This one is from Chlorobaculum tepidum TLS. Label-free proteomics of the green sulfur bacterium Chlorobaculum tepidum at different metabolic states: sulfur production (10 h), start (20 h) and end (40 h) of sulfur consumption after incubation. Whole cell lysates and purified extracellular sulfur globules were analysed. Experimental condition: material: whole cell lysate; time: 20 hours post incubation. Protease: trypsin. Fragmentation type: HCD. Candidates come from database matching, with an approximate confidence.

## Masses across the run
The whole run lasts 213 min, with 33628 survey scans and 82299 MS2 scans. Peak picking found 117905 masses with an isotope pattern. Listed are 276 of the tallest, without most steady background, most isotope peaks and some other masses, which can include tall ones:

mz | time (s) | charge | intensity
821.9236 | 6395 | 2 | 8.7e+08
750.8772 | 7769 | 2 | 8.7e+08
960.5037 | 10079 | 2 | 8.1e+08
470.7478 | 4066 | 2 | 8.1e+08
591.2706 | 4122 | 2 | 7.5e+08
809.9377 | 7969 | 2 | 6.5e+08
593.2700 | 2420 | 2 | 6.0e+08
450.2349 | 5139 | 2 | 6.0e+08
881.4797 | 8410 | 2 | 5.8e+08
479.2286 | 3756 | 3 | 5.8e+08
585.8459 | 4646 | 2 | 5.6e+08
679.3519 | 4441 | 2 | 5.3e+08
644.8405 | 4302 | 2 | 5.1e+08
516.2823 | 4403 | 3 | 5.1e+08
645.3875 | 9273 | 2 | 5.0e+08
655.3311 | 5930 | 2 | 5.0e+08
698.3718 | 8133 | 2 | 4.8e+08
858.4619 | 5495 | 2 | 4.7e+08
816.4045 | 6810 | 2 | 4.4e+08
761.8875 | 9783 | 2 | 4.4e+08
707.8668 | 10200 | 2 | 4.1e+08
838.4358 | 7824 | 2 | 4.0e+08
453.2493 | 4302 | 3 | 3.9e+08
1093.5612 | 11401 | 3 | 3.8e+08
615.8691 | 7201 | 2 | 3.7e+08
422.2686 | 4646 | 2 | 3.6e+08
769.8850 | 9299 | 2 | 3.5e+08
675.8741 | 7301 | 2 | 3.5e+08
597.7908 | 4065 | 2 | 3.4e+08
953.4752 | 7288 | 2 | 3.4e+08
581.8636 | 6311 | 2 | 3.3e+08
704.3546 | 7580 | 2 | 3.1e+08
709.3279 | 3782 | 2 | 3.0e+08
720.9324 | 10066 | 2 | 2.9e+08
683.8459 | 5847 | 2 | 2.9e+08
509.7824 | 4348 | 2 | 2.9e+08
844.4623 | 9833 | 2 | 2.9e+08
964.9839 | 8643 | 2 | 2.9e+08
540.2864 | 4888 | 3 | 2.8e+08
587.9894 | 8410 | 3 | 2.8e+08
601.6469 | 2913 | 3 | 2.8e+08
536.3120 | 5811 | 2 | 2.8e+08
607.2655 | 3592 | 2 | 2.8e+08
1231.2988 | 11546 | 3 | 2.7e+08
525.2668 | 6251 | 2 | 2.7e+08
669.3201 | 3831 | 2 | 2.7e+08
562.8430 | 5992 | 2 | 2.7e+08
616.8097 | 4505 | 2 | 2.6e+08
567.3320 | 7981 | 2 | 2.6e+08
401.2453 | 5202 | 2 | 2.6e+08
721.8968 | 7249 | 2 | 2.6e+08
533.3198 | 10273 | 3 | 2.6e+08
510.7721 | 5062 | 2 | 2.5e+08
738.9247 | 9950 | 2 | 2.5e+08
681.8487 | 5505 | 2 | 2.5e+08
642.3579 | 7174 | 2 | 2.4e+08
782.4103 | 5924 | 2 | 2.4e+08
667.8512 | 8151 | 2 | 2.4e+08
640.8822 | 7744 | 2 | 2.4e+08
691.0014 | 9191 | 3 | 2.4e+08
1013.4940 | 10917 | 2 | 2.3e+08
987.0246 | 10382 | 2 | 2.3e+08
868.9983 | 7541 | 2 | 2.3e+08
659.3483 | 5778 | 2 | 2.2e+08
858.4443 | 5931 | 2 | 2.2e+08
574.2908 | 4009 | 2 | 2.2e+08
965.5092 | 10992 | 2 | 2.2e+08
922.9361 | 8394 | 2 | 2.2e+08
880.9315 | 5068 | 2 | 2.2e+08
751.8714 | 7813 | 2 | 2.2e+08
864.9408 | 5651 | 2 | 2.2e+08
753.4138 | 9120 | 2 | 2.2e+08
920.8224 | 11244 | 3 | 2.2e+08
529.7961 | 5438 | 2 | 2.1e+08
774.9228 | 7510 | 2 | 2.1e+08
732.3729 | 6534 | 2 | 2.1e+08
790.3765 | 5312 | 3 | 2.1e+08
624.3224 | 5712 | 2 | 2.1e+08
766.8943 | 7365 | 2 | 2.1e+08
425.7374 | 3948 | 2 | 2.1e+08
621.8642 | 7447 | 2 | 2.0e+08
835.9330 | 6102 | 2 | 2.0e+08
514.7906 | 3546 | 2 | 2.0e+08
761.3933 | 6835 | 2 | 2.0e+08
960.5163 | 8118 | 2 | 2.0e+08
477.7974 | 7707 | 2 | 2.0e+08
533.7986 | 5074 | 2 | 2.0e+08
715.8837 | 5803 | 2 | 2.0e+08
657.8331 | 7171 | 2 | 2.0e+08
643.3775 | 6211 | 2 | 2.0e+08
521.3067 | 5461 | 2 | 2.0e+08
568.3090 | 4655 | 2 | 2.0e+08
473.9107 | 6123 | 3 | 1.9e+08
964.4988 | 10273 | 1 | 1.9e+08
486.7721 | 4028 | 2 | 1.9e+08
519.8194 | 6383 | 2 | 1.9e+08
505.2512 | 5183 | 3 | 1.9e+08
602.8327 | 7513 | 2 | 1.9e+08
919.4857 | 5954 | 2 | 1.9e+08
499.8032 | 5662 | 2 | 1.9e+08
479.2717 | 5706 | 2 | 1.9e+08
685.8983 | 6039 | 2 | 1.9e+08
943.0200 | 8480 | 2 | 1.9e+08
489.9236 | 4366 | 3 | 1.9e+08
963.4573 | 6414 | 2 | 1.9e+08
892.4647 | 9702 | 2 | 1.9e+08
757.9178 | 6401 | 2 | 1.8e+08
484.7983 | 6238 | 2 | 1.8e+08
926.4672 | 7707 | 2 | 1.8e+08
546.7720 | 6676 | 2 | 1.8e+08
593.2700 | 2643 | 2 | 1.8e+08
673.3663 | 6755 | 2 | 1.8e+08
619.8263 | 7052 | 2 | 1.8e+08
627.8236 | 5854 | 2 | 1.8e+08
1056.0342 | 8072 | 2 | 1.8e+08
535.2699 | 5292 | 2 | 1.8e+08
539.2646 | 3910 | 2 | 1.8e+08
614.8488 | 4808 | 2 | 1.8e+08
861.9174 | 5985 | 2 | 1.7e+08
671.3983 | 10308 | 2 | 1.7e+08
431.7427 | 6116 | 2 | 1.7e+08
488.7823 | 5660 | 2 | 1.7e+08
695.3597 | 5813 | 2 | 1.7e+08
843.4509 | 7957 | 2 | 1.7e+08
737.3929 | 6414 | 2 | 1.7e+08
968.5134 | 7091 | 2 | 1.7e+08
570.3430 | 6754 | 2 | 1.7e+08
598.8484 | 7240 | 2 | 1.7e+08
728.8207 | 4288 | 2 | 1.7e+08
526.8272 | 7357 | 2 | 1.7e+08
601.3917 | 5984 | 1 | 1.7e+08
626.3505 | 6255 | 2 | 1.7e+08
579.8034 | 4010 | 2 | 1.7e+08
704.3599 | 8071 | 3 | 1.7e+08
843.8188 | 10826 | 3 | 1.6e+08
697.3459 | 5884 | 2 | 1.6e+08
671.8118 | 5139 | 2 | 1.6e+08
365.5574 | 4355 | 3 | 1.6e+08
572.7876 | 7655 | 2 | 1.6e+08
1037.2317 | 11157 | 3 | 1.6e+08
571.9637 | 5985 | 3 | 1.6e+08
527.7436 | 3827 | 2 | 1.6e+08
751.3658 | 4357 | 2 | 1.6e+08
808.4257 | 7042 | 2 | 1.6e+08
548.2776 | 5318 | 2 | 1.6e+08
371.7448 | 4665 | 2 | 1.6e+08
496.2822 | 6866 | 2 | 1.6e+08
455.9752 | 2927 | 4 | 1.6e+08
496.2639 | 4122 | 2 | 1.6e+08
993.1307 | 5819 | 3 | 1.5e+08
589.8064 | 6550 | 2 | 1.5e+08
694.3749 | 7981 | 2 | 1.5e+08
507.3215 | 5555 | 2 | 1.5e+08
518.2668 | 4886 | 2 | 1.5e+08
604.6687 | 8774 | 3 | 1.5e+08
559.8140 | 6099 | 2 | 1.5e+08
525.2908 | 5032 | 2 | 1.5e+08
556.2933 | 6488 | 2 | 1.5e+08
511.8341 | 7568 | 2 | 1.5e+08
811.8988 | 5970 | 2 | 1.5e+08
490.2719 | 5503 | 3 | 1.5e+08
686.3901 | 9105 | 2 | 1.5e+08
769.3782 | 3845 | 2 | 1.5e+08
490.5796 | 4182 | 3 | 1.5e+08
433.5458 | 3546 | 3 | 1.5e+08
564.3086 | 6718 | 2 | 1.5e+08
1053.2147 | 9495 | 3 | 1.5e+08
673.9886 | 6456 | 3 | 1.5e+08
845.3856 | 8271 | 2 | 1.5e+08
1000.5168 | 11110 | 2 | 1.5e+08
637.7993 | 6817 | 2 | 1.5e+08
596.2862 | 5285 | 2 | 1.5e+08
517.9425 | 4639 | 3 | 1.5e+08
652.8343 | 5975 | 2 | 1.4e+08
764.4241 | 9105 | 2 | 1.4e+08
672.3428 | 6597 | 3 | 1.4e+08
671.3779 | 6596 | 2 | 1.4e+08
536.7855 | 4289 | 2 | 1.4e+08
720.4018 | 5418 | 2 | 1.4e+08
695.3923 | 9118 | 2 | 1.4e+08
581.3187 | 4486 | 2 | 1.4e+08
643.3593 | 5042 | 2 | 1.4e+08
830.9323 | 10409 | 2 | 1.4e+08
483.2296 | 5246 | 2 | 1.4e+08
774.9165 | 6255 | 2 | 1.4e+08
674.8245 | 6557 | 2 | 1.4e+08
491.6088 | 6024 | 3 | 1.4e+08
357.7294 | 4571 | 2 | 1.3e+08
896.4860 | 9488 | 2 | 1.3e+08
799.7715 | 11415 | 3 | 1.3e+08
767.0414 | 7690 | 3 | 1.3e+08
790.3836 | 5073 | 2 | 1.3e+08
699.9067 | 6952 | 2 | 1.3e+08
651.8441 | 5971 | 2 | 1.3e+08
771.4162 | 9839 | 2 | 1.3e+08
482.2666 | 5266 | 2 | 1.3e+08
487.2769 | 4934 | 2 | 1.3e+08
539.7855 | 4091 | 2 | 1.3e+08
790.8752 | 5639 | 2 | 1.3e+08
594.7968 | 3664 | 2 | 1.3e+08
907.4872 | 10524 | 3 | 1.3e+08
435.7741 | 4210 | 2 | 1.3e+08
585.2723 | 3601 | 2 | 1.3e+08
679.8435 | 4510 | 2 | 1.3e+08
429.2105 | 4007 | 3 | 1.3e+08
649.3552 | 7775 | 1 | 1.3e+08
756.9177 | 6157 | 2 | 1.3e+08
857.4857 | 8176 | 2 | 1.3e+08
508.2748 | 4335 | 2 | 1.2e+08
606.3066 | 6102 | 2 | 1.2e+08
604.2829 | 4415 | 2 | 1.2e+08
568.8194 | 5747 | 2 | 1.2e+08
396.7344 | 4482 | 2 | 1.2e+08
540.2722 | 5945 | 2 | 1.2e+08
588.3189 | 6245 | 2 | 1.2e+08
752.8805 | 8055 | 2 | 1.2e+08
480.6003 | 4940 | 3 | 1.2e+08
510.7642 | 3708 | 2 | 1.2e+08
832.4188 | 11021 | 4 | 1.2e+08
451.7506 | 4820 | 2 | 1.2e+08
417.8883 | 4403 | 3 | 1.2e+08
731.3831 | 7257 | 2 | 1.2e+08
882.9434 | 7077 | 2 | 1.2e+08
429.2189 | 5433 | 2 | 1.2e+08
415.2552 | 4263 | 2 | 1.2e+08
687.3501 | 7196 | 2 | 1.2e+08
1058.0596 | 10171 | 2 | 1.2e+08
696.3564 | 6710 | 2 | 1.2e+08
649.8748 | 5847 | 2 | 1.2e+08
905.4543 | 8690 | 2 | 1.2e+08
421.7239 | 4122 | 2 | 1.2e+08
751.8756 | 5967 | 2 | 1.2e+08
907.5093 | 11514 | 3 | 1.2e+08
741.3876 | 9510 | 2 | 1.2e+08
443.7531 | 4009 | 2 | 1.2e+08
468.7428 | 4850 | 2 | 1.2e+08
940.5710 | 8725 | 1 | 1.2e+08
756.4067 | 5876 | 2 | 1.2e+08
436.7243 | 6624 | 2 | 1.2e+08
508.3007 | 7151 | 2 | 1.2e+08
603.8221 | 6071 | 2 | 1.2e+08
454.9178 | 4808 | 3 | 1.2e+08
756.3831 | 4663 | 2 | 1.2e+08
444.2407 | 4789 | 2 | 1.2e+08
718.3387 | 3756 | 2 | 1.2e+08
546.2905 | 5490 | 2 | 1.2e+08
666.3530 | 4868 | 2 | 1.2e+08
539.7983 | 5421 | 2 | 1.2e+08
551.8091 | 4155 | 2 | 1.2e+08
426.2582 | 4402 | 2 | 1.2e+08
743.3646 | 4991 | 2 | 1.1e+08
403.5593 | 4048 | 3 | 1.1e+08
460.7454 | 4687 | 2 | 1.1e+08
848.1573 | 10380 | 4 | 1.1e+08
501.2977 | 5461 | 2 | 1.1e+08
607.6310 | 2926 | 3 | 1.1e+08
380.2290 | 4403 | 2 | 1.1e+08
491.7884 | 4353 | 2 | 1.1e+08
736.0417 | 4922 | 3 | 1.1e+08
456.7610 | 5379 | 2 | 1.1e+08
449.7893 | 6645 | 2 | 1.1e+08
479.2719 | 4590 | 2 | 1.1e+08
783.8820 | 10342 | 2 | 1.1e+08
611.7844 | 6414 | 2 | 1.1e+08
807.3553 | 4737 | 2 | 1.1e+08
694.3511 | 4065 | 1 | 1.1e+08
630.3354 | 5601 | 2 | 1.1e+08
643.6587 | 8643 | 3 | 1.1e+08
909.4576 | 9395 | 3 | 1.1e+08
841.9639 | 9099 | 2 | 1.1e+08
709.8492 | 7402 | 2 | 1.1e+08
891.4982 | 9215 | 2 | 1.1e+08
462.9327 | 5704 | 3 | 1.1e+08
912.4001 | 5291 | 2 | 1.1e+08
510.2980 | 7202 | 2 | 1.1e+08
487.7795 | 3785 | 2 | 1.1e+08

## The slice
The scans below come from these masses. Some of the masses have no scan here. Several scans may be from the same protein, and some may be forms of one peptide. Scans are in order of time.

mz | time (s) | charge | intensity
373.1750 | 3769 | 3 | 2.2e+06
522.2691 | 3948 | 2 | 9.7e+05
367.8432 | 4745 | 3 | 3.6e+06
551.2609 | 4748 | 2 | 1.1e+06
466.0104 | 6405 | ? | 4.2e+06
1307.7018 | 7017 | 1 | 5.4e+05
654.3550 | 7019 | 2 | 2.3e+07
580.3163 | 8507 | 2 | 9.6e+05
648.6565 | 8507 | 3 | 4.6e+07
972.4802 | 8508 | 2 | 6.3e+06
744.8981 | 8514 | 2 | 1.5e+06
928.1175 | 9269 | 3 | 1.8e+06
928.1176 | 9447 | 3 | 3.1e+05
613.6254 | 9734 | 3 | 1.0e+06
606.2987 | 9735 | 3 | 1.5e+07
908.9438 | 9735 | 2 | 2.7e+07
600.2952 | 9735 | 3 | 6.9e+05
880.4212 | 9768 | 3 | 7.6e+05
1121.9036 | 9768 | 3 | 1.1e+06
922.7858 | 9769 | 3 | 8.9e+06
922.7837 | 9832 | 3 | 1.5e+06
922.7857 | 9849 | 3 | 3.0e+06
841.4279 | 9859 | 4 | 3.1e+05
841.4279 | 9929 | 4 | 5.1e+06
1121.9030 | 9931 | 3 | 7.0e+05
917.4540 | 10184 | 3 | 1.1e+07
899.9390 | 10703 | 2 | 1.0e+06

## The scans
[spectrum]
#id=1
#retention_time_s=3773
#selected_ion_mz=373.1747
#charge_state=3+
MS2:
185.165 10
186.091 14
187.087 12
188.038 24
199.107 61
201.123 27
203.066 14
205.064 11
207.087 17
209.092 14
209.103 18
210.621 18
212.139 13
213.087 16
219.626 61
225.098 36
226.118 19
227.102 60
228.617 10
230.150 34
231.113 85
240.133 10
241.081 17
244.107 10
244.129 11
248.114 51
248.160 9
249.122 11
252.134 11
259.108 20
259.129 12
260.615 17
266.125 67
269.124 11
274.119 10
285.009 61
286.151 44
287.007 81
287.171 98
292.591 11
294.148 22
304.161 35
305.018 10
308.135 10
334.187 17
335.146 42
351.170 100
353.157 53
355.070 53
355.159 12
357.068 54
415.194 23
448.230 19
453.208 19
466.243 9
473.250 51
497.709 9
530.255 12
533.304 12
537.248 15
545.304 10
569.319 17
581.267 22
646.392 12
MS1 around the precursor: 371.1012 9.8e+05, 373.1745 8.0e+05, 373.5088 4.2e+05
Marked peaks: y(2) 294.148 | y(3) 351.170 | y(4) 537.248 | y(4)++ 269.124 | b(3) 266.125 | b(4) 353.157 | b(5) 466.243 | b(6) 581.267 | y(2)-CH4SO 230.150 | y(3)-CH4SO 287.171 | y(4)-CH4SO 473.250 | y(4)-NH3++ 260.615 | b(3)-H2O 248.114 | b(4)-H2O 335.146 | b(5)-H2O 448.230 | int. LDW 415.194 | int. HSLD 453.208
Ranked matches:
  GAHSLDWGM(ox)K (0.99)
Protein: Uncharacterized protein (CT1773, Q8KBL3)

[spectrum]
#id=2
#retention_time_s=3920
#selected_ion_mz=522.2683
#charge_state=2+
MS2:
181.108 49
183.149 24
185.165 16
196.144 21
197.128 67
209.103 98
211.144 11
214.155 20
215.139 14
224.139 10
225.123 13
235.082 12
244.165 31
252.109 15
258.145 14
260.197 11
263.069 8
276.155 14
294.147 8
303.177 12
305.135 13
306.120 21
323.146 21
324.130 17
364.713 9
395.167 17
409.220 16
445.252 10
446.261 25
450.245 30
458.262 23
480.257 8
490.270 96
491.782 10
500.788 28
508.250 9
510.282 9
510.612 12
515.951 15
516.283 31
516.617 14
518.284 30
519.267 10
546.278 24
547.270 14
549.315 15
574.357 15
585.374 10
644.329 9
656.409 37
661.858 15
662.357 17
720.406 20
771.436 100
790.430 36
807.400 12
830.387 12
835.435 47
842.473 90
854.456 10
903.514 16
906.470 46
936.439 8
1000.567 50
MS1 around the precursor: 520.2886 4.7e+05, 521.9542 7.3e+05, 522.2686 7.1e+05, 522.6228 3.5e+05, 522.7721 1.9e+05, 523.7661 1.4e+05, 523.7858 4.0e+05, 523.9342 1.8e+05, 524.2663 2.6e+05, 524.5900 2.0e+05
Marked peaks: y(6) 720.406 | y(7) 835.435 | y(8) 906.470 | b(2) 209.103 | b(3) 324.130 | b(4) 395.167 | b(5) 508.250 | y(5)-CH4SO 585.374 | y(6)-CH4SO 656.409 | y(7)-CH4SO 771.436 | y(7)-H2O++ 409.220 | y(8)-CH4SO 842.473 | b(3)-H2O 306.120 | a(2) 181.108 | a(5) 480.257 | prec-CH4SO++ 490.270
Ranked matches:
  HADAIM(ox)LTR (0.99)
Protein: Uncharacterized protein (CT1773, Q8KBL3)
Probably mixed in: QLANHPLTDKGLEK (3+, m/z 521.95): y(2) 276.155 | y(4) 446.261 | y(5) 574.357 | y(7) 790.430 | y(8) 903.514 | y(9) 1000.567

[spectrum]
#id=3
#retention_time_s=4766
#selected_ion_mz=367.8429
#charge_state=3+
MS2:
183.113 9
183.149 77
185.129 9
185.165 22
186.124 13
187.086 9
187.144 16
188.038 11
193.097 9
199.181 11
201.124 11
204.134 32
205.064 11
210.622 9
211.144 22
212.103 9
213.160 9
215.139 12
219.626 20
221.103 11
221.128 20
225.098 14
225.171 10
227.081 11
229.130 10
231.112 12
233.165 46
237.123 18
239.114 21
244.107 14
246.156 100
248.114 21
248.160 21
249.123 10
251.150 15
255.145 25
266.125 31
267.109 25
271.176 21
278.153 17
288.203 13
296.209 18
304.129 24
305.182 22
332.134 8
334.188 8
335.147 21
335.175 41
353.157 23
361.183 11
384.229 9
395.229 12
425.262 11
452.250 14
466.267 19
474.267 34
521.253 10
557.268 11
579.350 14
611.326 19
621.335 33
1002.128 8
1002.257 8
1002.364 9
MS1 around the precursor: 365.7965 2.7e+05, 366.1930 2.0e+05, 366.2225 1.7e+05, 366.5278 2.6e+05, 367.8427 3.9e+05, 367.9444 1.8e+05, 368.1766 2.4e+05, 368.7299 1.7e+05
Against scan 1, the neutral mass is about 16.00 Da lighter. The peaks in common include that scan's b(3) and b(4). Shifted by that mass: that scan's y(2) to 278.153, y(3) to 335.175, y(4) to 521.253.
Marked peaks: y(2) 278.153 | y(3) 335.175 | y(4) 521.253 | b(3) 266.125 | b(4) 353.157 | b(3)-H2O 248.114 | b(4)-H2O 335.147
Ranked matches:
  GAHSLDWGMK (0.90)
Protein: Uncharacterized protein (CT1773, Q8KBL3)

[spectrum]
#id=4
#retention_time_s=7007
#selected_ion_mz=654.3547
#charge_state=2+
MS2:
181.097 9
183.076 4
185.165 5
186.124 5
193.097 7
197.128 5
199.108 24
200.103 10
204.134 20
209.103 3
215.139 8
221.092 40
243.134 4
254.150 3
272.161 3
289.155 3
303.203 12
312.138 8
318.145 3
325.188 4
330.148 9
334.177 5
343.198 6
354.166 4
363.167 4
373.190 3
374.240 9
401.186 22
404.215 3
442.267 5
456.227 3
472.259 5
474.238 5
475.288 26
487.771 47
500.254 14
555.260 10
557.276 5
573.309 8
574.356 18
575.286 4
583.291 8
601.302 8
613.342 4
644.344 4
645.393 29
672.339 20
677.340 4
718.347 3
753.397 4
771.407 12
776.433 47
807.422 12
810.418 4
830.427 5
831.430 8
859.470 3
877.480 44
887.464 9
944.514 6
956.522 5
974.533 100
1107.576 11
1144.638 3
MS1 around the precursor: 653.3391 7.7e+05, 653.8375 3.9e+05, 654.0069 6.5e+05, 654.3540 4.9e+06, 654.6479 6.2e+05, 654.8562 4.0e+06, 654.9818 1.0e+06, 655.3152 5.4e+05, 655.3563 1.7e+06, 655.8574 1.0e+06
Marked peaks: y(2) 204.134 | y(3) 303.203 | y(4) 374.240 | y(5) 475.288 | y(6) 574.356 | y(7) 645.393 | y(8) 776.433 | y(9) 877.480 | y(10) 974.533 | y(10)++ 487.771 | y(12) 1144.638 | b(2) 221.092 | b(3) 334.177 | y(2)-H2O 186.124 | y(9)-H2O 859.470 | y(10)-H2O 956.522 | a(2) 193.097 | int. PT-H2O 181.097 | int. PT 199.108 | int. AVT-H2O 254.150 | int. AVT 272.161 | int. PTM-H2O 312.138 | int. PTM 330.148 | int. AVTA 343.198 | int. PTMA 401.186 | int. PTMAV 500.254 | int. PTMAVT 601.302
Ranked matches:
  YGIPTMAVTAVGK (0.99)
Protein: Uncharacterized protein (CT1773, Q8KBL3)

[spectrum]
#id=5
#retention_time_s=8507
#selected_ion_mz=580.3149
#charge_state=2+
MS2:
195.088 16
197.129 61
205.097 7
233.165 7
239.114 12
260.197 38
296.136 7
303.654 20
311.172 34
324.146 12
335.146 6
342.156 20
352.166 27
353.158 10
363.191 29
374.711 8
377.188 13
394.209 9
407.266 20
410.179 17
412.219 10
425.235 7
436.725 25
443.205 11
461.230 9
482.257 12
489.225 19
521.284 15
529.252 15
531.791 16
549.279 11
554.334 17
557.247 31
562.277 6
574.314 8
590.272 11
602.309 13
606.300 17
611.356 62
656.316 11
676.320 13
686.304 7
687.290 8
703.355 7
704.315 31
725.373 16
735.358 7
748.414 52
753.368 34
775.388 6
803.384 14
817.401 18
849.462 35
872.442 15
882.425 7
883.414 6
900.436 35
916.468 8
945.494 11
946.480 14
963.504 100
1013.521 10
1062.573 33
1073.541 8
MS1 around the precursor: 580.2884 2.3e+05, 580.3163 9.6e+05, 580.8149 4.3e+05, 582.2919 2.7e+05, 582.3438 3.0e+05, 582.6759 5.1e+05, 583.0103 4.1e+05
Marked peaks: y(2) 260.197 | y(3) 407.266 | y(4) 554.334 | y(5) 611.356 | y(6) 748.414 | y(6)++ 374.711 | y(7) 849.462 | y(7)++ 425.235 | y(8) 963.504 | y(8)++ 482.257 | y(9) 1062.573 | y(9)++ 531.791 | b(2) 197.129 | b(3) 311.172 | b(4) 412.219 | b(5) 549.279 | b(6) 606.300 | b(6)++ 303.654 | b(7) 753.368 | b(7)++ 377.188 | b(8) 900.436 | b(9) 1013.521 | y(8)-H2O 945.494 | y(8)-NH3 946.480 | b(4)-H2O 394.209 | b(7)-H2O 735.358 | b(8)-H2O 882.425 | b(8)-NH3 883.414 | a(5) 521.284 | a(7) 725.373 | a(8) 872.442 | int. HG 195.088 | int. GF 205.097 | int. TH 239.114 | int. THG 296.136 | int. NTH-H2O 335.146 | int. HGF 342.156 | int. GFF 352.166 | int. NTH 353.158 | int. NTHG 410.179 | int. THGF 443.205 | int. HGFF 489.225
Ranked matches:
  PVNTHGFFLK (0.99)
Protein: Uncharacterized protein (CT1773, Q8KBL3)

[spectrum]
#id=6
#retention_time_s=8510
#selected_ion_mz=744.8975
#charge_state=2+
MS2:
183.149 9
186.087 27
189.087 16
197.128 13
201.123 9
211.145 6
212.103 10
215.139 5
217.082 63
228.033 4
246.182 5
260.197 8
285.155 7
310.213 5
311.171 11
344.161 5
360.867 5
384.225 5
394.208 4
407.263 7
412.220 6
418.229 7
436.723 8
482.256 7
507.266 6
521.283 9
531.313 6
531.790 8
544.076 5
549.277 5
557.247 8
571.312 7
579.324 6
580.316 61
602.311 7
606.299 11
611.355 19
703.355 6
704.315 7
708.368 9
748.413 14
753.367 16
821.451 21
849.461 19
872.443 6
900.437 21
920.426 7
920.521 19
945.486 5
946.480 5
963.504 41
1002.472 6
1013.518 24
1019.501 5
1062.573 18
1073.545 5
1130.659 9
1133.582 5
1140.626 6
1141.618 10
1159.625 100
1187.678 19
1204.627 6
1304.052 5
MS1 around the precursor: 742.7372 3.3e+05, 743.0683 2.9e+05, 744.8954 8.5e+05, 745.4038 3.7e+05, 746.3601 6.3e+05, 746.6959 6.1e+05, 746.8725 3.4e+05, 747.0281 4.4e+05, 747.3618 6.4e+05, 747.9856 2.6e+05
Against scan 5, the neutral mass is about 329.17 Da heavier. Recurring here: scan 5's y(3), y(5), y(6), y(7), y(8), y(8)++, y(9) and y(9)++.
Marked peaks: y(2) 260.197 | y(3) 407.263 | y(5) 611.355 | y(6) 748.413 | y(7) 849.461 | y(8) 963.504 | y(8)++ 482.256 | y(9) 1062.573 | y(9)++ 531.790 | y(10) 1159.625 | y(10)++ 580.316 | b(2) 217.082 | y(8)-H2O 945.486 | y(8)-NH3 946.480 | y(10)-H2O 1141.618 | y(10)-H2O++ 571.312 | b(11)-H2O++ 606.299 | a(2) 189.087 | int. IP-CO 183.149 | int. PV 197.128 | int. IP 211.145 | int. IPV 310.213 | int. PVN 311.171 | int. PVNT 412.220 | int. PVNTH 549.277
Ranked matches:
  TDIPVNTHGFFLK (0.99)
Protein: Uncharacterized protein (CT1773, Q8KBL3)

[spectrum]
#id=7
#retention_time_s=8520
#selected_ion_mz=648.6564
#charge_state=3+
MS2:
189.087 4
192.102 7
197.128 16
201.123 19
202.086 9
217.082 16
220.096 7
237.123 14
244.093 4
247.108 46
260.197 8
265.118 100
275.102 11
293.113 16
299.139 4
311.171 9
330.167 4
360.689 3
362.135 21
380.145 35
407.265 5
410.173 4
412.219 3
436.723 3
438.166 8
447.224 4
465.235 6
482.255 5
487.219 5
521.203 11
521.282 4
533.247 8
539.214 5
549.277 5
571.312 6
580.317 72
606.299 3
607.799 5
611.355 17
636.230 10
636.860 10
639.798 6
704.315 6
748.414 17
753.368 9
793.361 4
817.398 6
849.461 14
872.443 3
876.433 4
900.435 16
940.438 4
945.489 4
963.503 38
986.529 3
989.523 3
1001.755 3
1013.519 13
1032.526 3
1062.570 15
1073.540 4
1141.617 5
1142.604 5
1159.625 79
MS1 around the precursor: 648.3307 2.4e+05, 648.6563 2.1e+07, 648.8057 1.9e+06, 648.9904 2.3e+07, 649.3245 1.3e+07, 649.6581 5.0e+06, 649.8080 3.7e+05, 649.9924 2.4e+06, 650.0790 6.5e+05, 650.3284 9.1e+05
Relative to scan 6, this peptide measures about 455.17 Da heavier. The peaks in common include scan 6's y(5), y(6), y(7), y(8), y(8)++, y(9), y(10) and y(10)++.
Marked peaks: y(2) 260.197 | y(3) 407.265 | y(5) 611.355 | y(6) 748.414 | y(7) 849.461 | y(8) 963.503 | y(8)++ 482.255 | y(9) 1062.570 | y(10) 1159.625 | y(10)++ 580.317 | y(11)++ 636.860 | b(2) 293.113 | y(8)-H2O 945.489 | y(10)-H2O 1141.617 | y(10)-NH3 1142.604 | y(10)-H2O++ 571.312 | b(2)-H2O 275.102 | b(3)-H2O 438.166 | b(4)-H2O 539.214 | a(2) 265.118 | int. TD-CO 189.087 | int. PV 197.128 | int. TD 217.082 | int. PVN 311.171 | int. TDI 330.167 | int. YTD-H2O 362.135 | int. YTD 380.145 | int. PVNT 412.219 | int. PVNTH 549.277 | int. PVNTHG 606.299
Ranked matches:
  EYYTDIPVNTHGFFLK (0.99)
Protein: Uncharacterized protein (CT1773, Q8KBL3)

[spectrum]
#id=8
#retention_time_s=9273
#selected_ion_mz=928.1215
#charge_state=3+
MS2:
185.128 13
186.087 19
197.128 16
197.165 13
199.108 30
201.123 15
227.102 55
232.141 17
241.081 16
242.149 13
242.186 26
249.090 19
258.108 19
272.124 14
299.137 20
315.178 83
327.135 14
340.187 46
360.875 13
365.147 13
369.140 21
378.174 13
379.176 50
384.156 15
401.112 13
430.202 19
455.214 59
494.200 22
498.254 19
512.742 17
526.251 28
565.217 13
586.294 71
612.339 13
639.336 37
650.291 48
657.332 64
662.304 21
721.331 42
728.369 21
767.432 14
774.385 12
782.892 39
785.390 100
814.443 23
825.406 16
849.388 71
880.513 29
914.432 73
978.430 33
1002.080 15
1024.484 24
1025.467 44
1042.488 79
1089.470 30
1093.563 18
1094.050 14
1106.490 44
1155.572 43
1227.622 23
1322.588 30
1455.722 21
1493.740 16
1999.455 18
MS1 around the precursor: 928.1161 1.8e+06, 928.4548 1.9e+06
Marked peaks: y(2) 232.141 | y(3) 379.176 | y(4) 494.200 | y(6) 650.291 | y(7) 721.331 | y(9) 849.388 | y(10) 978.430 | y(11) 1106.490 | b(2) 242.186 | b(7) 767.432 | b(8) 880.513 | y(3)-CH4SO 315.178 | y(4)-CH4SO 430.202 | y(6)-CH4SO 586.294 | y(7)-CH4SO 657.332 | y(8)-CH4SO 728.369 | y(9)-CH4SO 785.390 | y(10)-CH4SO 914.432 | y(11)-CH4SO 1042.488 | y(11)-NH3 1089.470 | y(12)-CH4SO 1155.572 | b(6)-NH3++ 340.187 | int. EGA 258.108 | int. GVD 272.124 | int. SYN 365.147 | int. PELD 455.214 | int. PELDA 526.251 | int. PELDAL 639.336
Ranked matches:
  KIPELDALTM(ox)SYNAIQEGAAGVDM(ox)GR (0.90)
Protein: Uncharacterized protein (CT1773, Q8KBL3)

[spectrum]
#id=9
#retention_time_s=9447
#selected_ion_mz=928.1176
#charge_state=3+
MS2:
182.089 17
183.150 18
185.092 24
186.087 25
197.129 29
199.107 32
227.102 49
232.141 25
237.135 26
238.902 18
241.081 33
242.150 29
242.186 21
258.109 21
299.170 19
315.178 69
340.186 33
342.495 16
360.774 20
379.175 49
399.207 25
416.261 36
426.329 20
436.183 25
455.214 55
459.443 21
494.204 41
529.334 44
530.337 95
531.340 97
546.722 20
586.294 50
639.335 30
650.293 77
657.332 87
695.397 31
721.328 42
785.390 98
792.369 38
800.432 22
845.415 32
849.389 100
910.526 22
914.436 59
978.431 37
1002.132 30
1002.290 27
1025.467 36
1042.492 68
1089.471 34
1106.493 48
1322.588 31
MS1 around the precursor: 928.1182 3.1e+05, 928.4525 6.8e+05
Same precursor as scan 8, but 3 min later. The peaks in common include scan 8's y(2), y(3), y(4), y(6), y(7), y(9), y(10) and y(11).
Marked peaks: y(2) 232.141 | y(3) 379.175 | y(4) 494.204 | y(6) 650.293 | y(7) 721.328 | y(8) 792.369 | y(9) 849.389 | y(10) 978.431 | y(11) 1106.493 | b(2) 242.186 | y(3)-CH4SO 315.178 | y(6)-CH4SO 586.294 | y(7)-CH4SO 657.332 | y(9)-CH4SO 785.390 | y(10)-CH4SO 914.436 | y(11)-CH4SO 1042.492 | y(11)-NH3 1089.471 | b(6)-NH3++ 340.186 | int. EGA 258.109 | int. NAI 299.170 | int. SYNA 436.183 | int. PELD 455.214 | int. PELDAL 639.335
Ranked matches:
  KIPELDALTM(ox)SYNAIQEGAAGVDM(ox)GR (0.90)
Protein: Uncharacterized protein (CT1773, Q8KBL3)

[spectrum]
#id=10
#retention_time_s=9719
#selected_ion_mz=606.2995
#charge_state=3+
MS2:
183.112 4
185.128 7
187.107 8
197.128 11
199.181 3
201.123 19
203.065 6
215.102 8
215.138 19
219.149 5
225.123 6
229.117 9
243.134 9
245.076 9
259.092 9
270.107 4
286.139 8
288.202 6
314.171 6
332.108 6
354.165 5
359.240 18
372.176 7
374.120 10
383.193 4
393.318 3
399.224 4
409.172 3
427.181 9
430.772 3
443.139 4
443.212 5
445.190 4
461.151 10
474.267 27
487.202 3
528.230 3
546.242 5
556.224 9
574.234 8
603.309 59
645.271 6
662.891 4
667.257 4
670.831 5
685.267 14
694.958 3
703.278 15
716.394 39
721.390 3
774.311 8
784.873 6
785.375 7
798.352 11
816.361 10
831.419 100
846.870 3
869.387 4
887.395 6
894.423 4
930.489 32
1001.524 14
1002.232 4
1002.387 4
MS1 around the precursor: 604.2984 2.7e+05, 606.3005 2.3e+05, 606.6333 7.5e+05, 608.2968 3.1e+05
Marked peaks: y(2) 288.202 | y(3) 359.240 | y(4) 474.267 | y(5) 603.309 | y(6) 716.394 | y(7) 831.419 | y(8) 930.489 | y(9) 1001.524 | b(2) 243.134 | b(4) 445.190 | b(5) 574.234 | b(6) 703.278 | b(7) 816.361 | b(8) 887.395 | b(2)-H2O 225.123 | b(4)-H2O 427.181 | b(5)-H2O 556.224 | b(6)-H2O 685.267 | b(7)-H2O 798.352 | b(8)-H2O 869.387 | a(2) 215.138 | a(5) 546.242 | int. LS-H2O 183.112 | int. LA 185.128 | int. VD-CO 187.107 | int. LS 201.123 | int. SD 203.065 | int. VD 215.102 | int. DI 229.117 | int. DE 245.076 | int. EE 259.092 | int. AVD 286.139 | int. ELA 314.171 | int. SDE 332.108 | int. EEL-H2O 354.165 | int. EEL 372.176 | int. DEE 374.120 | int. LAVD 399.224 | int. EELA 443.212 | int. SDEE 461.151 | int. DEEL 487.202
Ranked matches:
  ELSDEELAVDIEDAIR (0.99)
Protein: Uncharacterized protein (CT1773, Q8KBL3)

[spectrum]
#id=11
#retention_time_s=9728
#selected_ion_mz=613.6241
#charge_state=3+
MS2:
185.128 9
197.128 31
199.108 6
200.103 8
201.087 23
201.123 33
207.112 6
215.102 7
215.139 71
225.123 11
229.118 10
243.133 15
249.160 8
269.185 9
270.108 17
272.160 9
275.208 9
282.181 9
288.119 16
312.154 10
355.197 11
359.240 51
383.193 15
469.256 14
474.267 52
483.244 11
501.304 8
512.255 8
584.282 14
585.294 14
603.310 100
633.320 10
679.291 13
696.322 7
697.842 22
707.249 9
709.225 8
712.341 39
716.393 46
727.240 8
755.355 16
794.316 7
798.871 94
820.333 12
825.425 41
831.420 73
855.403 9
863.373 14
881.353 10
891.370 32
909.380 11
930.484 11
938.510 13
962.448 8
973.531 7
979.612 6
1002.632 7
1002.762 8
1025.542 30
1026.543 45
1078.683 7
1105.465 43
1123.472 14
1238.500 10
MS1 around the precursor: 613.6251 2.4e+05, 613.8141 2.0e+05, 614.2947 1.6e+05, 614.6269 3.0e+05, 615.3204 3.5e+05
Relative to scan 10, this peptide measures about 21.97 Da heavier. Recurring here: scan 10's b(2), y(3), y(4), y(5), y(6), y(7) and y(8). Shifted by that mass: that scan's b(8) to 909.380.
Marked peaks: y(3) 359.240 | y(4) 474.267 | y(5) 603.310 | y(6) 716.393 | y(7) 831.420 | y(8) 930.484 | y(11)++ 633.320 | y(12)++ 697.842 | y(13)++ 755.355 | y(14)++ 798.871 | b(2) 243.133 | b(8) 909.380 | b(10) 1123.472 | y(5)-H2O 585.294 | b(2)-H2O 225.123 | b(3)-H2O 312.154 | b(6)-H2O 707.249 | b(7)-H2O 820.333 | b(8)-H2O 891.370 | b(10)-H2O 1105.465 | a(2) 215.139 | int. LA 185.128 | int. LS 201.123 | int. VD 215.102 | int. DI 229.118
Ranked matches:
  ELSDEELAVDIEDAIR and a sodium ion in place of a proton (+21.982 Da), position not fixed by the fragments (0.90)
Protein: Uncharacterized protein (CT1773, Q8KBL3)

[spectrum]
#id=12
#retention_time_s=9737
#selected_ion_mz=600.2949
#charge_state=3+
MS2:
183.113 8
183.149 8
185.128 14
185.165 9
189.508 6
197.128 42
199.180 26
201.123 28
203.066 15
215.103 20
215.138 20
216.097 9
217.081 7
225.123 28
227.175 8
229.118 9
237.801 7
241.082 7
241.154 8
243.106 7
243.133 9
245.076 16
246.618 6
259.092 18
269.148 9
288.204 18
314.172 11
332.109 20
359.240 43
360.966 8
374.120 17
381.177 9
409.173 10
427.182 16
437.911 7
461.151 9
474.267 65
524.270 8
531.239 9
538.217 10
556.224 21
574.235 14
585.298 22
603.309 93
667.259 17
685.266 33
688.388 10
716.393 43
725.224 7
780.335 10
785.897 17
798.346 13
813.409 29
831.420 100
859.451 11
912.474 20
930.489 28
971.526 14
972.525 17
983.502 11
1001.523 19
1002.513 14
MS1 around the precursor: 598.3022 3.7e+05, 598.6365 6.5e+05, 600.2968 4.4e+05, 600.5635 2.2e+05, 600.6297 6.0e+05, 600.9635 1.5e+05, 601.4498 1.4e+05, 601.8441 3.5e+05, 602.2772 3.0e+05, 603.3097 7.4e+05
Marked peaks: no ion series assigned
Ranked matches: none found

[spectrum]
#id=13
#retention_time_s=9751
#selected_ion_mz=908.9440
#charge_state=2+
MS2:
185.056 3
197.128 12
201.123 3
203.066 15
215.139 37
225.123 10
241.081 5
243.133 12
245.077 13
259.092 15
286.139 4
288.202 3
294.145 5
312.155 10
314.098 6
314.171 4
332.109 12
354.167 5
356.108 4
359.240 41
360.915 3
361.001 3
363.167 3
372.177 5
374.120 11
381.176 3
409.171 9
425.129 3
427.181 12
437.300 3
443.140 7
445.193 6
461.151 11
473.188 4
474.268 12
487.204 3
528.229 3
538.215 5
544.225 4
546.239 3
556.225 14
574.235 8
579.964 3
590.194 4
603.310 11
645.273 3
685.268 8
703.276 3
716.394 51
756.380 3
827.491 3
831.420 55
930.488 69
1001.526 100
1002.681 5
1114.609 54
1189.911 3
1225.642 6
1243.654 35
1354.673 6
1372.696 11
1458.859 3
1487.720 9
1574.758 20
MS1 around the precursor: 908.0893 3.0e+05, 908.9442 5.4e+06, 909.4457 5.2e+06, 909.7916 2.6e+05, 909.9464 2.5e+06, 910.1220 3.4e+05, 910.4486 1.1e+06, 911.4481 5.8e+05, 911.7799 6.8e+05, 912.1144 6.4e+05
Same neutral mass as scan 10, in a different charge state. The peaks in common include that scan's y(2), y(3), y(4), y(5), y(6), y(7), y(8) and y(9).
Marked peaks: y(2) 288.202 | y(3) 359.240 | y(4) 474.268 | y(5) 603.310 | y(6) 716.394 | y(7) 831.420 | y(8) 930.488 | y(9) 1001.526 | y(10) 1114.609 | y(11) 1243.654 | y(12) 1372.696 | y(13) 1487.720 | y(14) 1574.758 | b(2) 243.133 | b(4) 445.193 | b(5) 574.235 | b(6) 703.276 | y(11)-H2O 1225.642 | y(12)-H2O 1354.673 | b(2)-H2O 225.123 | b(3)-H2O 312.155 | b(4)-H2O 427.181 | b(5)-H2O 556.225 | b(6)-H2O 685.268 | a(2) 215.139 | a(5) 546.239 | int. SD-H2O 185.056 | int. LS 201.123 | int. SD 203.066 | int. EE-H2O 241.081 | int. DE 245.077 | int. EE 259.092 | int. AVD 286.139 | int. SDE-H2O 314.098 | int. ELA 314.171 | int. SDE 332.109 | int. EEL-H2O 354.167 | int. DEE-H2O 356.108 | int. EEL 372.177 | int. DEE 374.120 | int. SDEE 461.151 | int. DIED 473.188 | int. DEEL 487.204
Ranked matches:
  ELSDEELAVDIEDAIR (0.99)
Protein: Uncharacterized protein (CT1773, Q8KBL3)

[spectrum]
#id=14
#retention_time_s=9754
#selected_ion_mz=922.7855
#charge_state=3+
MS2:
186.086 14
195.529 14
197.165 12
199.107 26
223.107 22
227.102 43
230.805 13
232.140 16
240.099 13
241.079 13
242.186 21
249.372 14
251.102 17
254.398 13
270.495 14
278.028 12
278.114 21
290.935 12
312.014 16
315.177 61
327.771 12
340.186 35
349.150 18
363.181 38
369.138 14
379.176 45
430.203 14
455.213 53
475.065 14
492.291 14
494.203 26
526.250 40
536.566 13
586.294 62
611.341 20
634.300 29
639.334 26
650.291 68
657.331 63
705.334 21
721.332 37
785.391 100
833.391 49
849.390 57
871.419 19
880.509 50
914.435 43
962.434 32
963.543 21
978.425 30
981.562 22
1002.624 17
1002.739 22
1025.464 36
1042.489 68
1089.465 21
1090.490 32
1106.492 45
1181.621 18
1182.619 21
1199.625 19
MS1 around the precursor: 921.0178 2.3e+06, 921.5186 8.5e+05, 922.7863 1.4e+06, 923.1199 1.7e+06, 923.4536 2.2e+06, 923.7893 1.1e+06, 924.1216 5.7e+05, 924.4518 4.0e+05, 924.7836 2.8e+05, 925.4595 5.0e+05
Compared with scan 9, this peptide measures about 16.00 Da lighter. The peaks in common include that scan's y(2), y(3), y(4), y(6), y(7), y(9), y(10) and y(11).
Marked peaks: y(2) 232.140 | y(3) 379.176 | y(4) 494.203 | y(6) 650.291 | y(7) 721.332 | y(9) 849.390 | y(10) 978.425 | y(11) 1106.492 | b(2) 242.186 | b(8) 880.509 | b(9) 981.562 | b(11) 1199.625 | y(3)-CH4SO 315.177 | y(4)-CH4SO 430.203 | y(6)-CH4SO 586.294 | y(7)-CH4SO 657.331 | y(9)-CH4SO 785.391 | y(10)-CH4SO 914.435 | y(11)-CH4SO 1042.489 | y(11)-NH3 1089.465 | b(6)-NH3++ 340.186 | b(9)-H2O 963.543 | b(11)-H2O 1181.621 | b(11)-NH3 1182.619 | int. YNA 349.150 | int. PELD 455.213 | int. PELDA 526.250 | int. PELDAL 639.334
Ranked matches:
  KIPELDALTMSYNAIQEGAAGVDM(ox)GR (0.90)
Protein: Uncharacterized protein (CT1773, Q8KBL3)

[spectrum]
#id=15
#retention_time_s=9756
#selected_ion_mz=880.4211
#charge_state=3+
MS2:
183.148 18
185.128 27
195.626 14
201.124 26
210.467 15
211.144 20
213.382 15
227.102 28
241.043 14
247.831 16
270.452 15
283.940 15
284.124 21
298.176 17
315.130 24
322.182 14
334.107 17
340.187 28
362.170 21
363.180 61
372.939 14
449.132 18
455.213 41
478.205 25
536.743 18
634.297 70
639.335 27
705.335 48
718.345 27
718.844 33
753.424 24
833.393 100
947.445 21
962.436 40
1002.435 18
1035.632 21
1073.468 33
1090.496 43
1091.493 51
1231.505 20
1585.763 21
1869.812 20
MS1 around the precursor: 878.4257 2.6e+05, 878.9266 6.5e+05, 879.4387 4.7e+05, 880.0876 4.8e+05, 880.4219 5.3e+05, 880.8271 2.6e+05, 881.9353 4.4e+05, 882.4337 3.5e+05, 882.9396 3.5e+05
Marked peaks: y(3) 363.180 | y(4) 478.205 | y(6) 634.297 | y(7) 705.335 | y(9) 833.393 | y(10) 962.436 | y(11) 1090.496 | b(2) 211.144 | b(3) 340.187 | b(6) 639.335 | y(11)-NH3 1073.468 | y(11)-H2O++ 536.743 | y(18)-NH3 1869.812 | a(2) 183.148 | int. AL 185.128 | int. PE 227.102 | int. QEG 315.130 | int. PELD 455.213 | y(11) 13C 1091.493
Ranked matches:
  IPELDALTM(ox)SYNAIQEGAAGVDMGR as its M+1 isotope (0.90)
Protein: Uncharacterized protein (CT1773, Q8KBL3)

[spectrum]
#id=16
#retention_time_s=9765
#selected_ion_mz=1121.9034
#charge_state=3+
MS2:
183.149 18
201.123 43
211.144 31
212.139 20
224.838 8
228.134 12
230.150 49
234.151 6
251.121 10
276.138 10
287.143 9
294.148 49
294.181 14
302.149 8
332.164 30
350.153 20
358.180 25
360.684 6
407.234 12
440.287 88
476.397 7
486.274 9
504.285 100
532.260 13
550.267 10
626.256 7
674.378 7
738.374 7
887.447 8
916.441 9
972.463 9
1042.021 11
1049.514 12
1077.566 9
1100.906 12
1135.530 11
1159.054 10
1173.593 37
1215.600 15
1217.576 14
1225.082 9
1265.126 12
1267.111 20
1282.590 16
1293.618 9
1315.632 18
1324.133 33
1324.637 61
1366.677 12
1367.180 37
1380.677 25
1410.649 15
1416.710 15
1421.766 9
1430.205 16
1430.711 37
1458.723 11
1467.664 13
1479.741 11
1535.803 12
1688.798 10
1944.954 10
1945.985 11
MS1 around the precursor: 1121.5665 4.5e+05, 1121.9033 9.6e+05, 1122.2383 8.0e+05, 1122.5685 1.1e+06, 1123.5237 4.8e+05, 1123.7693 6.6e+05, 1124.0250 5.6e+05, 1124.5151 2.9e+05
Marked peaks: y(2) 294.148 | y(3) 407.234 | y(4) 504.285 | b(2) 201.123 | b(3) 332.164 | b(5) 550.267 | b(9) 972.463 | b(10) 1135.530 | b(11) 1282.590 | b(12) 1410.649 | b(13) 1467.664 | b(22)++ 1217.576 | b(23)++ 1267.111 | b(24)++ 1324.133 | b(25)++ 1380.677 | b(26)++ 1430.205 | y(2)-CH4SO 230.150 | y(2)-H2O 276.138 | y(4)-CH4SO 440.287 | y(4)-H2O 486.274 | b(5)-H2O 532.260 | int. MFA 350.153 | int. PLM(ox) 358.180 | b(24)++ 13C 1324.637 | b(26)++ 13C 1430.711
Ranked matches:
  TVMFAIDHGYFQGPTTGLERPDVNIVPLM(ox)K as its M+1 isotope (0.99)
Protein: Uncharacterized protein (CT1773, Q8KBL3)

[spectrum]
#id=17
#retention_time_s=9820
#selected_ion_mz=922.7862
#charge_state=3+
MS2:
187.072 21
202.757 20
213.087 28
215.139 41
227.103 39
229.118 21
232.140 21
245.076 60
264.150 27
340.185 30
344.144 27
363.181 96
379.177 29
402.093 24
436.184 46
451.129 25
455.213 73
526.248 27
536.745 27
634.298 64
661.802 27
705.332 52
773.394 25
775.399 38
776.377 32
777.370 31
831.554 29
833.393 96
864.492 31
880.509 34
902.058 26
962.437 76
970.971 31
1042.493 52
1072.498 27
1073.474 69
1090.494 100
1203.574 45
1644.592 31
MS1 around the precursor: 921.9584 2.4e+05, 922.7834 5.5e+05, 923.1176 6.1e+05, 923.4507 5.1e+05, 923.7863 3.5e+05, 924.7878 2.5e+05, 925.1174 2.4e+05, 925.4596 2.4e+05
Compared with scan 9, the neutral mass is about 15.99 Da lighter. Shared peaks include that scan's y(2). Shifted by that mass: scan 9's y(3) to 363.181, y(6) to 634.298, y(7) to 705.332, y(8) to 776.377, y(9) to 833.393.
Marked peaks: y(2) 232.140 | y(3) 363.181 | y(6) 634.298 | y(7) 705.332 | y(8) 776.377 | y(9) 833.393 | y(10) 962.437 | y(11) 1090.494 | y(12) 1203.574 | b(8) 880.509 | y(11)-NH3 1073.474 | y(11)-H2O++ 536.745 | b(6)-NH3++ 340.185 | b(14)-H2O++ 773.394 | int. DA 187.072 | int. LT 215.139 | int. PE 227.103 | int. LD 229.118 | int. SYNA 436.184 | int. PELD 455.213 | int. PELDA 526.248
Ranked matches:
  KIPELDALTM(ox)SYNAIQEGAAGVDMGR (0.90)
Protein: Uncharacterized protein (CT1773, Q8KBL3)

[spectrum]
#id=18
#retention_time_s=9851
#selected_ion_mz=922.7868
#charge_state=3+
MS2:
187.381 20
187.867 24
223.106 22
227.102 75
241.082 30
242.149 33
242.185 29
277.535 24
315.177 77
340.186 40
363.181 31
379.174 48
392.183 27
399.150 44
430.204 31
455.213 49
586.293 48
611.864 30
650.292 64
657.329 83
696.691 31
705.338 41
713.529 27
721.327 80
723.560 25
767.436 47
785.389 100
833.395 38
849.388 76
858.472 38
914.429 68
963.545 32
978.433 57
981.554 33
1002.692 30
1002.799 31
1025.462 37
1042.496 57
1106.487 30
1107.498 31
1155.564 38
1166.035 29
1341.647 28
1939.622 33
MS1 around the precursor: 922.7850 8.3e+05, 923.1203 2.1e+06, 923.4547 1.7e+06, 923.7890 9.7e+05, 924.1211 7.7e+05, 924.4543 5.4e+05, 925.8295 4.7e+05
Same precursor as scan 14, but 2 min later. Shared peaks include that scan's b(2), b(9), y(3), y(6), y(7), y(9), y(10) and y(11).
Marked peaks: y(3) 379.174 | y(6) 650.292 | y(7) 721.327 | y(9) 849.388 | y(10) 978.433 | y(11) 1106.487 | b(2) 242.185 | b(7) 767.436 | b(9) 981.554 | y(3)-CH4SO 315.177 | y(4)-CH4SO 430.204 | y(6)-CH4SO 586.293 | y(7)-CH4SO 657.329 | y(9)-CH4SO 785.389 | y(10)-CH4SO 914.429 | y(11)-CH4SO 1042.496 | b(6)-NH3++ 340.186 | b(9)-H2O 963.545 | int. PELD 455.213 | y(11) 13C 1107.498
Ranked matches:
  KIPELDALTMSYNAIQEGAAGVDM(ox)GR (0.90)
Protein: Uncharacterized protein (CT1773, Q8KBL3)

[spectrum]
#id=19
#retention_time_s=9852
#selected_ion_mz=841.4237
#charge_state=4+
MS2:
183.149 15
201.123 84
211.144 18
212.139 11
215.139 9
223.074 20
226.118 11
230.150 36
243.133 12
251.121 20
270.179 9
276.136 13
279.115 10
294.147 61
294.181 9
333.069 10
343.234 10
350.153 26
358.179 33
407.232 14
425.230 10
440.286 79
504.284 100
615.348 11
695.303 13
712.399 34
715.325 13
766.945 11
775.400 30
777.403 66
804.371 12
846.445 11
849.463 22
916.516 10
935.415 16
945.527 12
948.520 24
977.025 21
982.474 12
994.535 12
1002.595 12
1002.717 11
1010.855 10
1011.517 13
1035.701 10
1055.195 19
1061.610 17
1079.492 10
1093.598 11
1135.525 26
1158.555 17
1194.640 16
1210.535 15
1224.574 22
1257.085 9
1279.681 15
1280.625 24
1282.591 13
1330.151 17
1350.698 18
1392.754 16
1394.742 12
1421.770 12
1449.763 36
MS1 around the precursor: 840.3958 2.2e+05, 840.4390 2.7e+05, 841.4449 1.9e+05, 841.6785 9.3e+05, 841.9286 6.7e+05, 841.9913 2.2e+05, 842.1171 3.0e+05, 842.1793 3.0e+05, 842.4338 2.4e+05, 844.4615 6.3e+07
Marked peaks: y(2) 294.147 | y(3) 407.232 | y(4) 504.284 | y(15)++ 849.463 | y(17)++ 948.520 | y(18)++ 977.025 | b(2) 201.123 | b(10) 1135.525 | b(11) 1282.591 | y(2)-CH4SO 230.150 | y(2)-H2O 276.136 | y(3)-CH4SO 343.234 | y(4)-CH4SO 440.286 | y(17)-CH4SO++ 916.516 | int. MFA 350.153 | int. PLM(ox) 358.179
Ranked matches:
  TVMFAIDHGYFQGPTTGLERPDVNIVPLM(ox)K (0.90)
Protein: Uncharacterized protein (CT1773, Q8KBL3)

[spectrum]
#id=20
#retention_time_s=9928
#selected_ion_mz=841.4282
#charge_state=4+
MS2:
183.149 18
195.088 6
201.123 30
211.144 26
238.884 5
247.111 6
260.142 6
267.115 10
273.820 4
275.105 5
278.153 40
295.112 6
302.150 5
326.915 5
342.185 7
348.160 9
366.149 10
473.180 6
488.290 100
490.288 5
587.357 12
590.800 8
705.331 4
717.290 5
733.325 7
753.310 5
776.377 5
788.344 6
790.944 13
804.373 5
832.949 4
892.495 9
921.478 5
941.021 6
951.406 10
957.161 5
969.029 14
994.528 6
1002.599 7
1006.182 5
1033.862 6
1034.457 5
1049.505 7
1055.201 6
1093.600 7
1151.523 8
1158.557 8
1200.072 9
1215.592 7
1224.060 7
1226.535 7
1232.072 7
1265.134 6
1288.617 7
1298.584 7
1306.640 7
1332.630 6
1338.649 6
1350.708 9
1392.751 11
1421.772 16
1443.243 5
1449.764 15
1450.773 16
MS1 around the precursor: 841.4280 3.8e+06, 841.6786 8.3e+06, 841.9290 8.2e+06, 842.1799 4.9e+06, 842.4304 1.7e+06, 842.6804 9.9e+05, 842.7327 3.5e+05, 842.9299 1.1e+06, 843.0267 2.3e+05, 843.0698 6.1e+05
Marked peaks: y(2) 278.153 | y(4) 488.290 | y(5) 587.357 | y(14)++ 790.944 | y(18)++ 969.029 | b(2) 201.123 | b(3) 348.160 | b(10) 1151.523 | b(11) 1298.584 | y(2)-H2O 260.142 | y(15)-NH3++ 832.949 | b(13)-H2O++ 733.325 | int. PL-CO 183.149 | int. HG 195.088 | int. PL 211.144 | int. VM(ox) 247.111 | int. M(ox)F-CO 267.115 | int. M(ox)F 295.112 | int. PLM 342.185 | int. M(ox)FA 366.149 | int. DHGY 473.180
Ranked matches:
  TVM(ox)FAIDHGYFQGPTTGLERPDVNIVPLMK (0.90)
Protein: Uncharacterized protein (CT1773, Q8KBL3)

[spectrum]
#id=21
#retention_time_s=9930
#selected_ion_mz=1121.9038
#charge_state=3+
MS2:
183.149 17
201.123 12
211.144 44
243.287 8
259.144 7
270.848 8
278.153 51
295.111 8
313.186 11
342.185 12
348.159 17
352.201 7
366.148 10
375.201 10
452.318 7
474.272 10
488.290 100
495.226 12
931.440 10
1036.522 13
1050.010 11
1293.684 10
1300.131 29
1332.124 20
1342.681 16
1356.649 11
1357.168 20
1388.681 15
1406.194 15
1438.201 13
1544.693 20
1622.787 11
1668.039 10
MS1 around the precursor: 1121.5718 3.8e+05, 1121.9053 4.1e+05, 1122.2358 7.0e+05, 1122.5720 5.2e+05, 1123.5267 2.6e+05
Marked peaks: y(2) 278.153 | y(4) 488.290 | y(24)++ 1342.681 | b(2) 201.123 | b(3) 348.159 | b(4) 495.226 | b(8) 931.440 | b(24)++ 1332.124 | b(25)++ 1388.681 | b(26)++ 1438.201 | y(29)-NH3++ 1622.787 | int. PL-CO 183.149 | int. PL 211.144 | int. M(ox)F 295.111 | int. PLM 342.185 | int. M(ox)FA 366.148
Ranked matches:
  TVM(ox)FAIDHGYFQGPTTGLERPDVNIVPLMK as its M+1 isotope (0.90)
Protein: Uncharacterized protein (CT1773, Q8KBL3)

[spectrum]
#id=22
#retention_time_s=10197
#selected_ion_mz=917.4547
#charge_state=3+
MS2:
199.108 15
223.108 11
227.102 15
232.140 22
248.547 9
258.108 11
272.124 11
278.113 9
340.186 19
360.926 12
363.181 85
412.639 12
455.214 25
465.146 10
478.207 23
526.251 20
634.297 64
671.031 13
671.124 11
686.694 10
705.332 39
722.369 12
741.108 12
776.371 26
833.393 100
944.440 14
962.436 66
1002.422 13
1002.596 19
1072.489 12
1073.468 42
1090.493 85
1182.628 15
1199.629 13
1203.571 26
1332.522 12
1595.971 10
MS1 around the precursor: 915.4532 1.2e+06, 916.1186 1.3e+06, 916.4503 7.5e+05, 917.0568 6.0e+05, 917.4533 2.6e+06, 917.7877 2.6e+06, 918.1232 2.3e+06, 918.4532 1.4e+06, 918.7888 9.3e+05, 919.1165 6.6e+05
Relative to scan 14, this peptide measures about 15.99 Da lighter. Shared peaks include that scan's b(11) and y(2). Shifted by that mass: that scan's y(3) to 363.181, y(4) to 478.207, y(6) to 634.297, y(7) to 705.332, y(9) to 833.393.
Marked peaks: y(2) 232.140 | y(3) 363.181 | y(4) 478.207 | y(6) 634.297 | y(7) 705.332 | y(8) 776.371 | y(9) 833.393 | y(10) 962.436 | y(11) 1090.493 | y(12) 1203.571 | b(11) 1199.629 | y(11)-H2O 1072.489 | y(11)-NH3 1073.468 | b(6)-NH3++ 340.186 | int. PE-CO 199.108 | int. PE 227.102 | int. QE 258.108 | int. GVD 272.124 | int. YN 278.113 | int. PELD 455.214 | int. PELDA 526.251
Ranked matches:
  KIPELDALTMSYNAIQEGAAGVDMGR (0.90)
Protein: Uncharacterized protein (CT1773, Q8KBL3)

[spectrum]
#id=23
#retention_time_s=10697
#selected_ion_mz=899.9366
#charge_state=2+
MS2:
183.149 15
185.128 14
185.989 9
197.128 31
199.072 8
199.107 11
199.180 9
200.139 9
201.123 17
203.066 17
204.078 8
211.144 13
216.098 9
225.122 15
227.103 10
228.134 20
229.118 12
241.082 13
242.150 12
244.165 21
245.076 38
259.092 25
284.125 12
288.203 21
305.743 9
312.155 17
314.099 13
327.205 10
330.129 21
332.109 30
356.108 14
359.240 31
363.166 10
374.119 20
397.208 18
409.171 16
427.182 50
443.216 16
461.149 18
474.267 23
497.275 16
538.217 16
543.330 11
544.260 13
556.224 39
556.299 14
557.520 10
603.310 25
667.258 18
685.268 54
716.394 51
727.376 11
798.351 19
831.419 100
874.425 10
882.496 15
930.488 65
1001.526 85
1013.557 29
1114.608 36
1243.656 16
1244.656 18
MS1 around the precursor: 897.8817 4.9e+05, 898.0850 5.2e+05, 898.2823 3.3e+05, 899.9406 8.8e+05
Against scan 13, the neutral mass is about 18.01 Da lighter. Recurring here: that scan's y(4), y(5), y(6), y(7), y(8), y(9), y(10) and y(11). Moved by the same mass: that scan's b(2) to 225.122, b(4) to 427.182, b(5) to 556.224, b(6) to 685.268.
Marked peaks: y(2) 288.203 | y(3) 359.240 | y(4) 474.267 | y(5) 603.310 | y(6) 716.394 | y(7) 831.419 | y(8) 930.488 | y(9) 1001.526 | y(10) 1114.608 | y(11) 1243.656 | b(2) 225.122 | b(3) 312.155 | b(4) 427.182 | b(5) 556.224 | b(6) 685.268 | b(7) 798.351 | b(4)-H2O 409.171 | b(5)-H2O 538.217 | b(6)-H2O 667.258 | a(2) 197.128 | int. LA 185.128 | int. LS 201.123 | int. SD 203.066 | int. DI 229.118 | int. EE-H2O 241.082 | int. DE 245.076 | int. EE 259.092 | int. SDE-H2O 314.099 | int. SDE 332.109 | int. DEE-H2O 356.108 | int. DEE 374.119 | int. EELA 443.216 | int. SDEE 461.149 | y(11) 13C 1244.656
Ranked matches:
  (pyro)-ELSDEELAVDIEDAIR (0.75)
  anything else (0.25)
Protein: Uncharacterized protein (CT1773, Q8KBL3), if the peptide is right

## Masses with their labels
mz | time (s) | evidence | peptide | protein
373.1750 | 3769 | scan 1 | GAHSLDWGM(ox)K | Uncharacterized protein (Q8KBL3)
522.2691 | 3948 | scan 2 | HADAIM(ox)LTR | Uncharacterized protein (Q8KBL3)
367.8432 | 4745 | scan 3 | GAHSLDWGMK | Uncharacterized protein (Q8KBL3)
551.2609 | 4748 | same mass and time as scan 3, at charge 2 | GAHSLDWGMK | Uncharacterized protein (Q8KBL3)
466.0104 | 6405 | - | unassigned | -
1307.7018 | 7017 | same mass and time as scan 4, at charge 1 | YGIPTMAVTAVGK | Uncharacterized protein (Q8KBL3)
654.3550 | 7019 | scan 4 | YGIPTMAVTAVGK | Uncharacterized protein (Q8KBL3)
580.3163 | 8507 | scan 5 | PVNTHGFFLK | Uncharacterized protein (Q8KBL3)
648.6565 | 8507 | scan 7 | EYYTDIPVNTHGFFLK | Uncharacterized protein (Q8KBL3)
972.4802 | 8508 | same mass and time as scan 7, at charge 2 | EYYTDIPVNTHGFFLK | Uncharacterized protein (Q8KBL3)
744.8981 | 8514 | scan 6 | TDIPVNTHGFFLK | Uncharacterized protein (Q8KBL3)
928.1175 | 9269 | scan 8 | KIPELDALTM(ox)SYNAIQEGAAGVDM(ox)GR | Uncharacterized protein (Q8KBL3)
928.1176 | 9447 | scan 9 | KIPELDALTM(ox)SYNAIQEGAAGVDM(ox)GR | Uncharacterized protein (Q8KBL3)
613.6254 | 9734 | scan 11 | ELSDEELAVDIEDAIR plus a sodium ion in place of a proton (+21.982 Da), site not determined | Uncharacterized protein (Q8KBL3)
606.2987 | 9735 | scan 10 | ELSDEELAVDIEDAIR | Uncharacterized protein (Q8KBL3)
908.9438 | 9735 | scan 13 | ELSDEELAVDIEDAIR | Uncharacterized protein (Q8KBL3)
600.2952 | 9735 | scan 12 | unassigned | -
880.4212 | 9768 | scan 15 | IPELDALTM(ox)SYNAIQEGAAGVDMGR as its M+1 isotope | Uncharacterized protein (Q8KBL3)
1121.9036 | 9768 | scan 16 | TVMFAIDHGYFQGPTTGLERPDVNIVPLM(ox)K as its M+1 isotope | Uncharacterized protein (Q8KBL3)
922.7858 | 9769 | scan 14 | KIPELDALTMSYNAIQEGAAGVDM(ox)GR | Uncharacterized protein (Q8KBL3)
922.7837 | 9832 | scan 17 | KIPELDALTM(ox)SYNAIQEGAAGVDMGR | Uncharacterized protein (Q8KBL3)
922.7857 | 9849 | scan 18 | KIPELDALTMSYNAIQEGAAGVDM(ox)GR | Uncharacterized protein (Q8KBL3)
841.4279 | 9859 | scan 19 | TVMFAIDHGYFQGPTTGLERPDVNIVPLM(ox)K | Uncharacterized protein (Q8KBL3)
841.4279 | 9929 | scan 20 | TVM(ox)FAIDHGYFQGPTTGLERPDVNIVPLMK | Uncharacterized protein (Q8KBL3)
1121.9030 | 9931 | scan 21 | TVM(ox)FAIDHGYFQGPTTGLERPDVNIVPLMK as its M+1 isotope | Uncharacterized protein (Q8KBL3)
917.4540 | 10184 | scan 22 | KIPELDALTMSYNAIQEGAAGVDMGR | Uncharacterized protein (Q8KBL3)
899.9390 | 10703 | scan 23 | (pyro)-ELSDEELAVDIEDAIR (uncertain) | Uncharacterized protein (Q8KBL3), if the peptide is right

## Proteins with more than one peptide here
- Scans 1, 2, 3, 4, 5, 6, 7, 8, 9, 10, 11, 13, 14, 15, 16, 17, 18, 19, 20, 21 and 22: 10 peptides of Uncharacterized protein (CT1773, Q8KBL3). These scans cover residues 12-37, 51-89, 117-132, 166-178 and 229-254 of its 293 residues. Scan 23 may belong here too.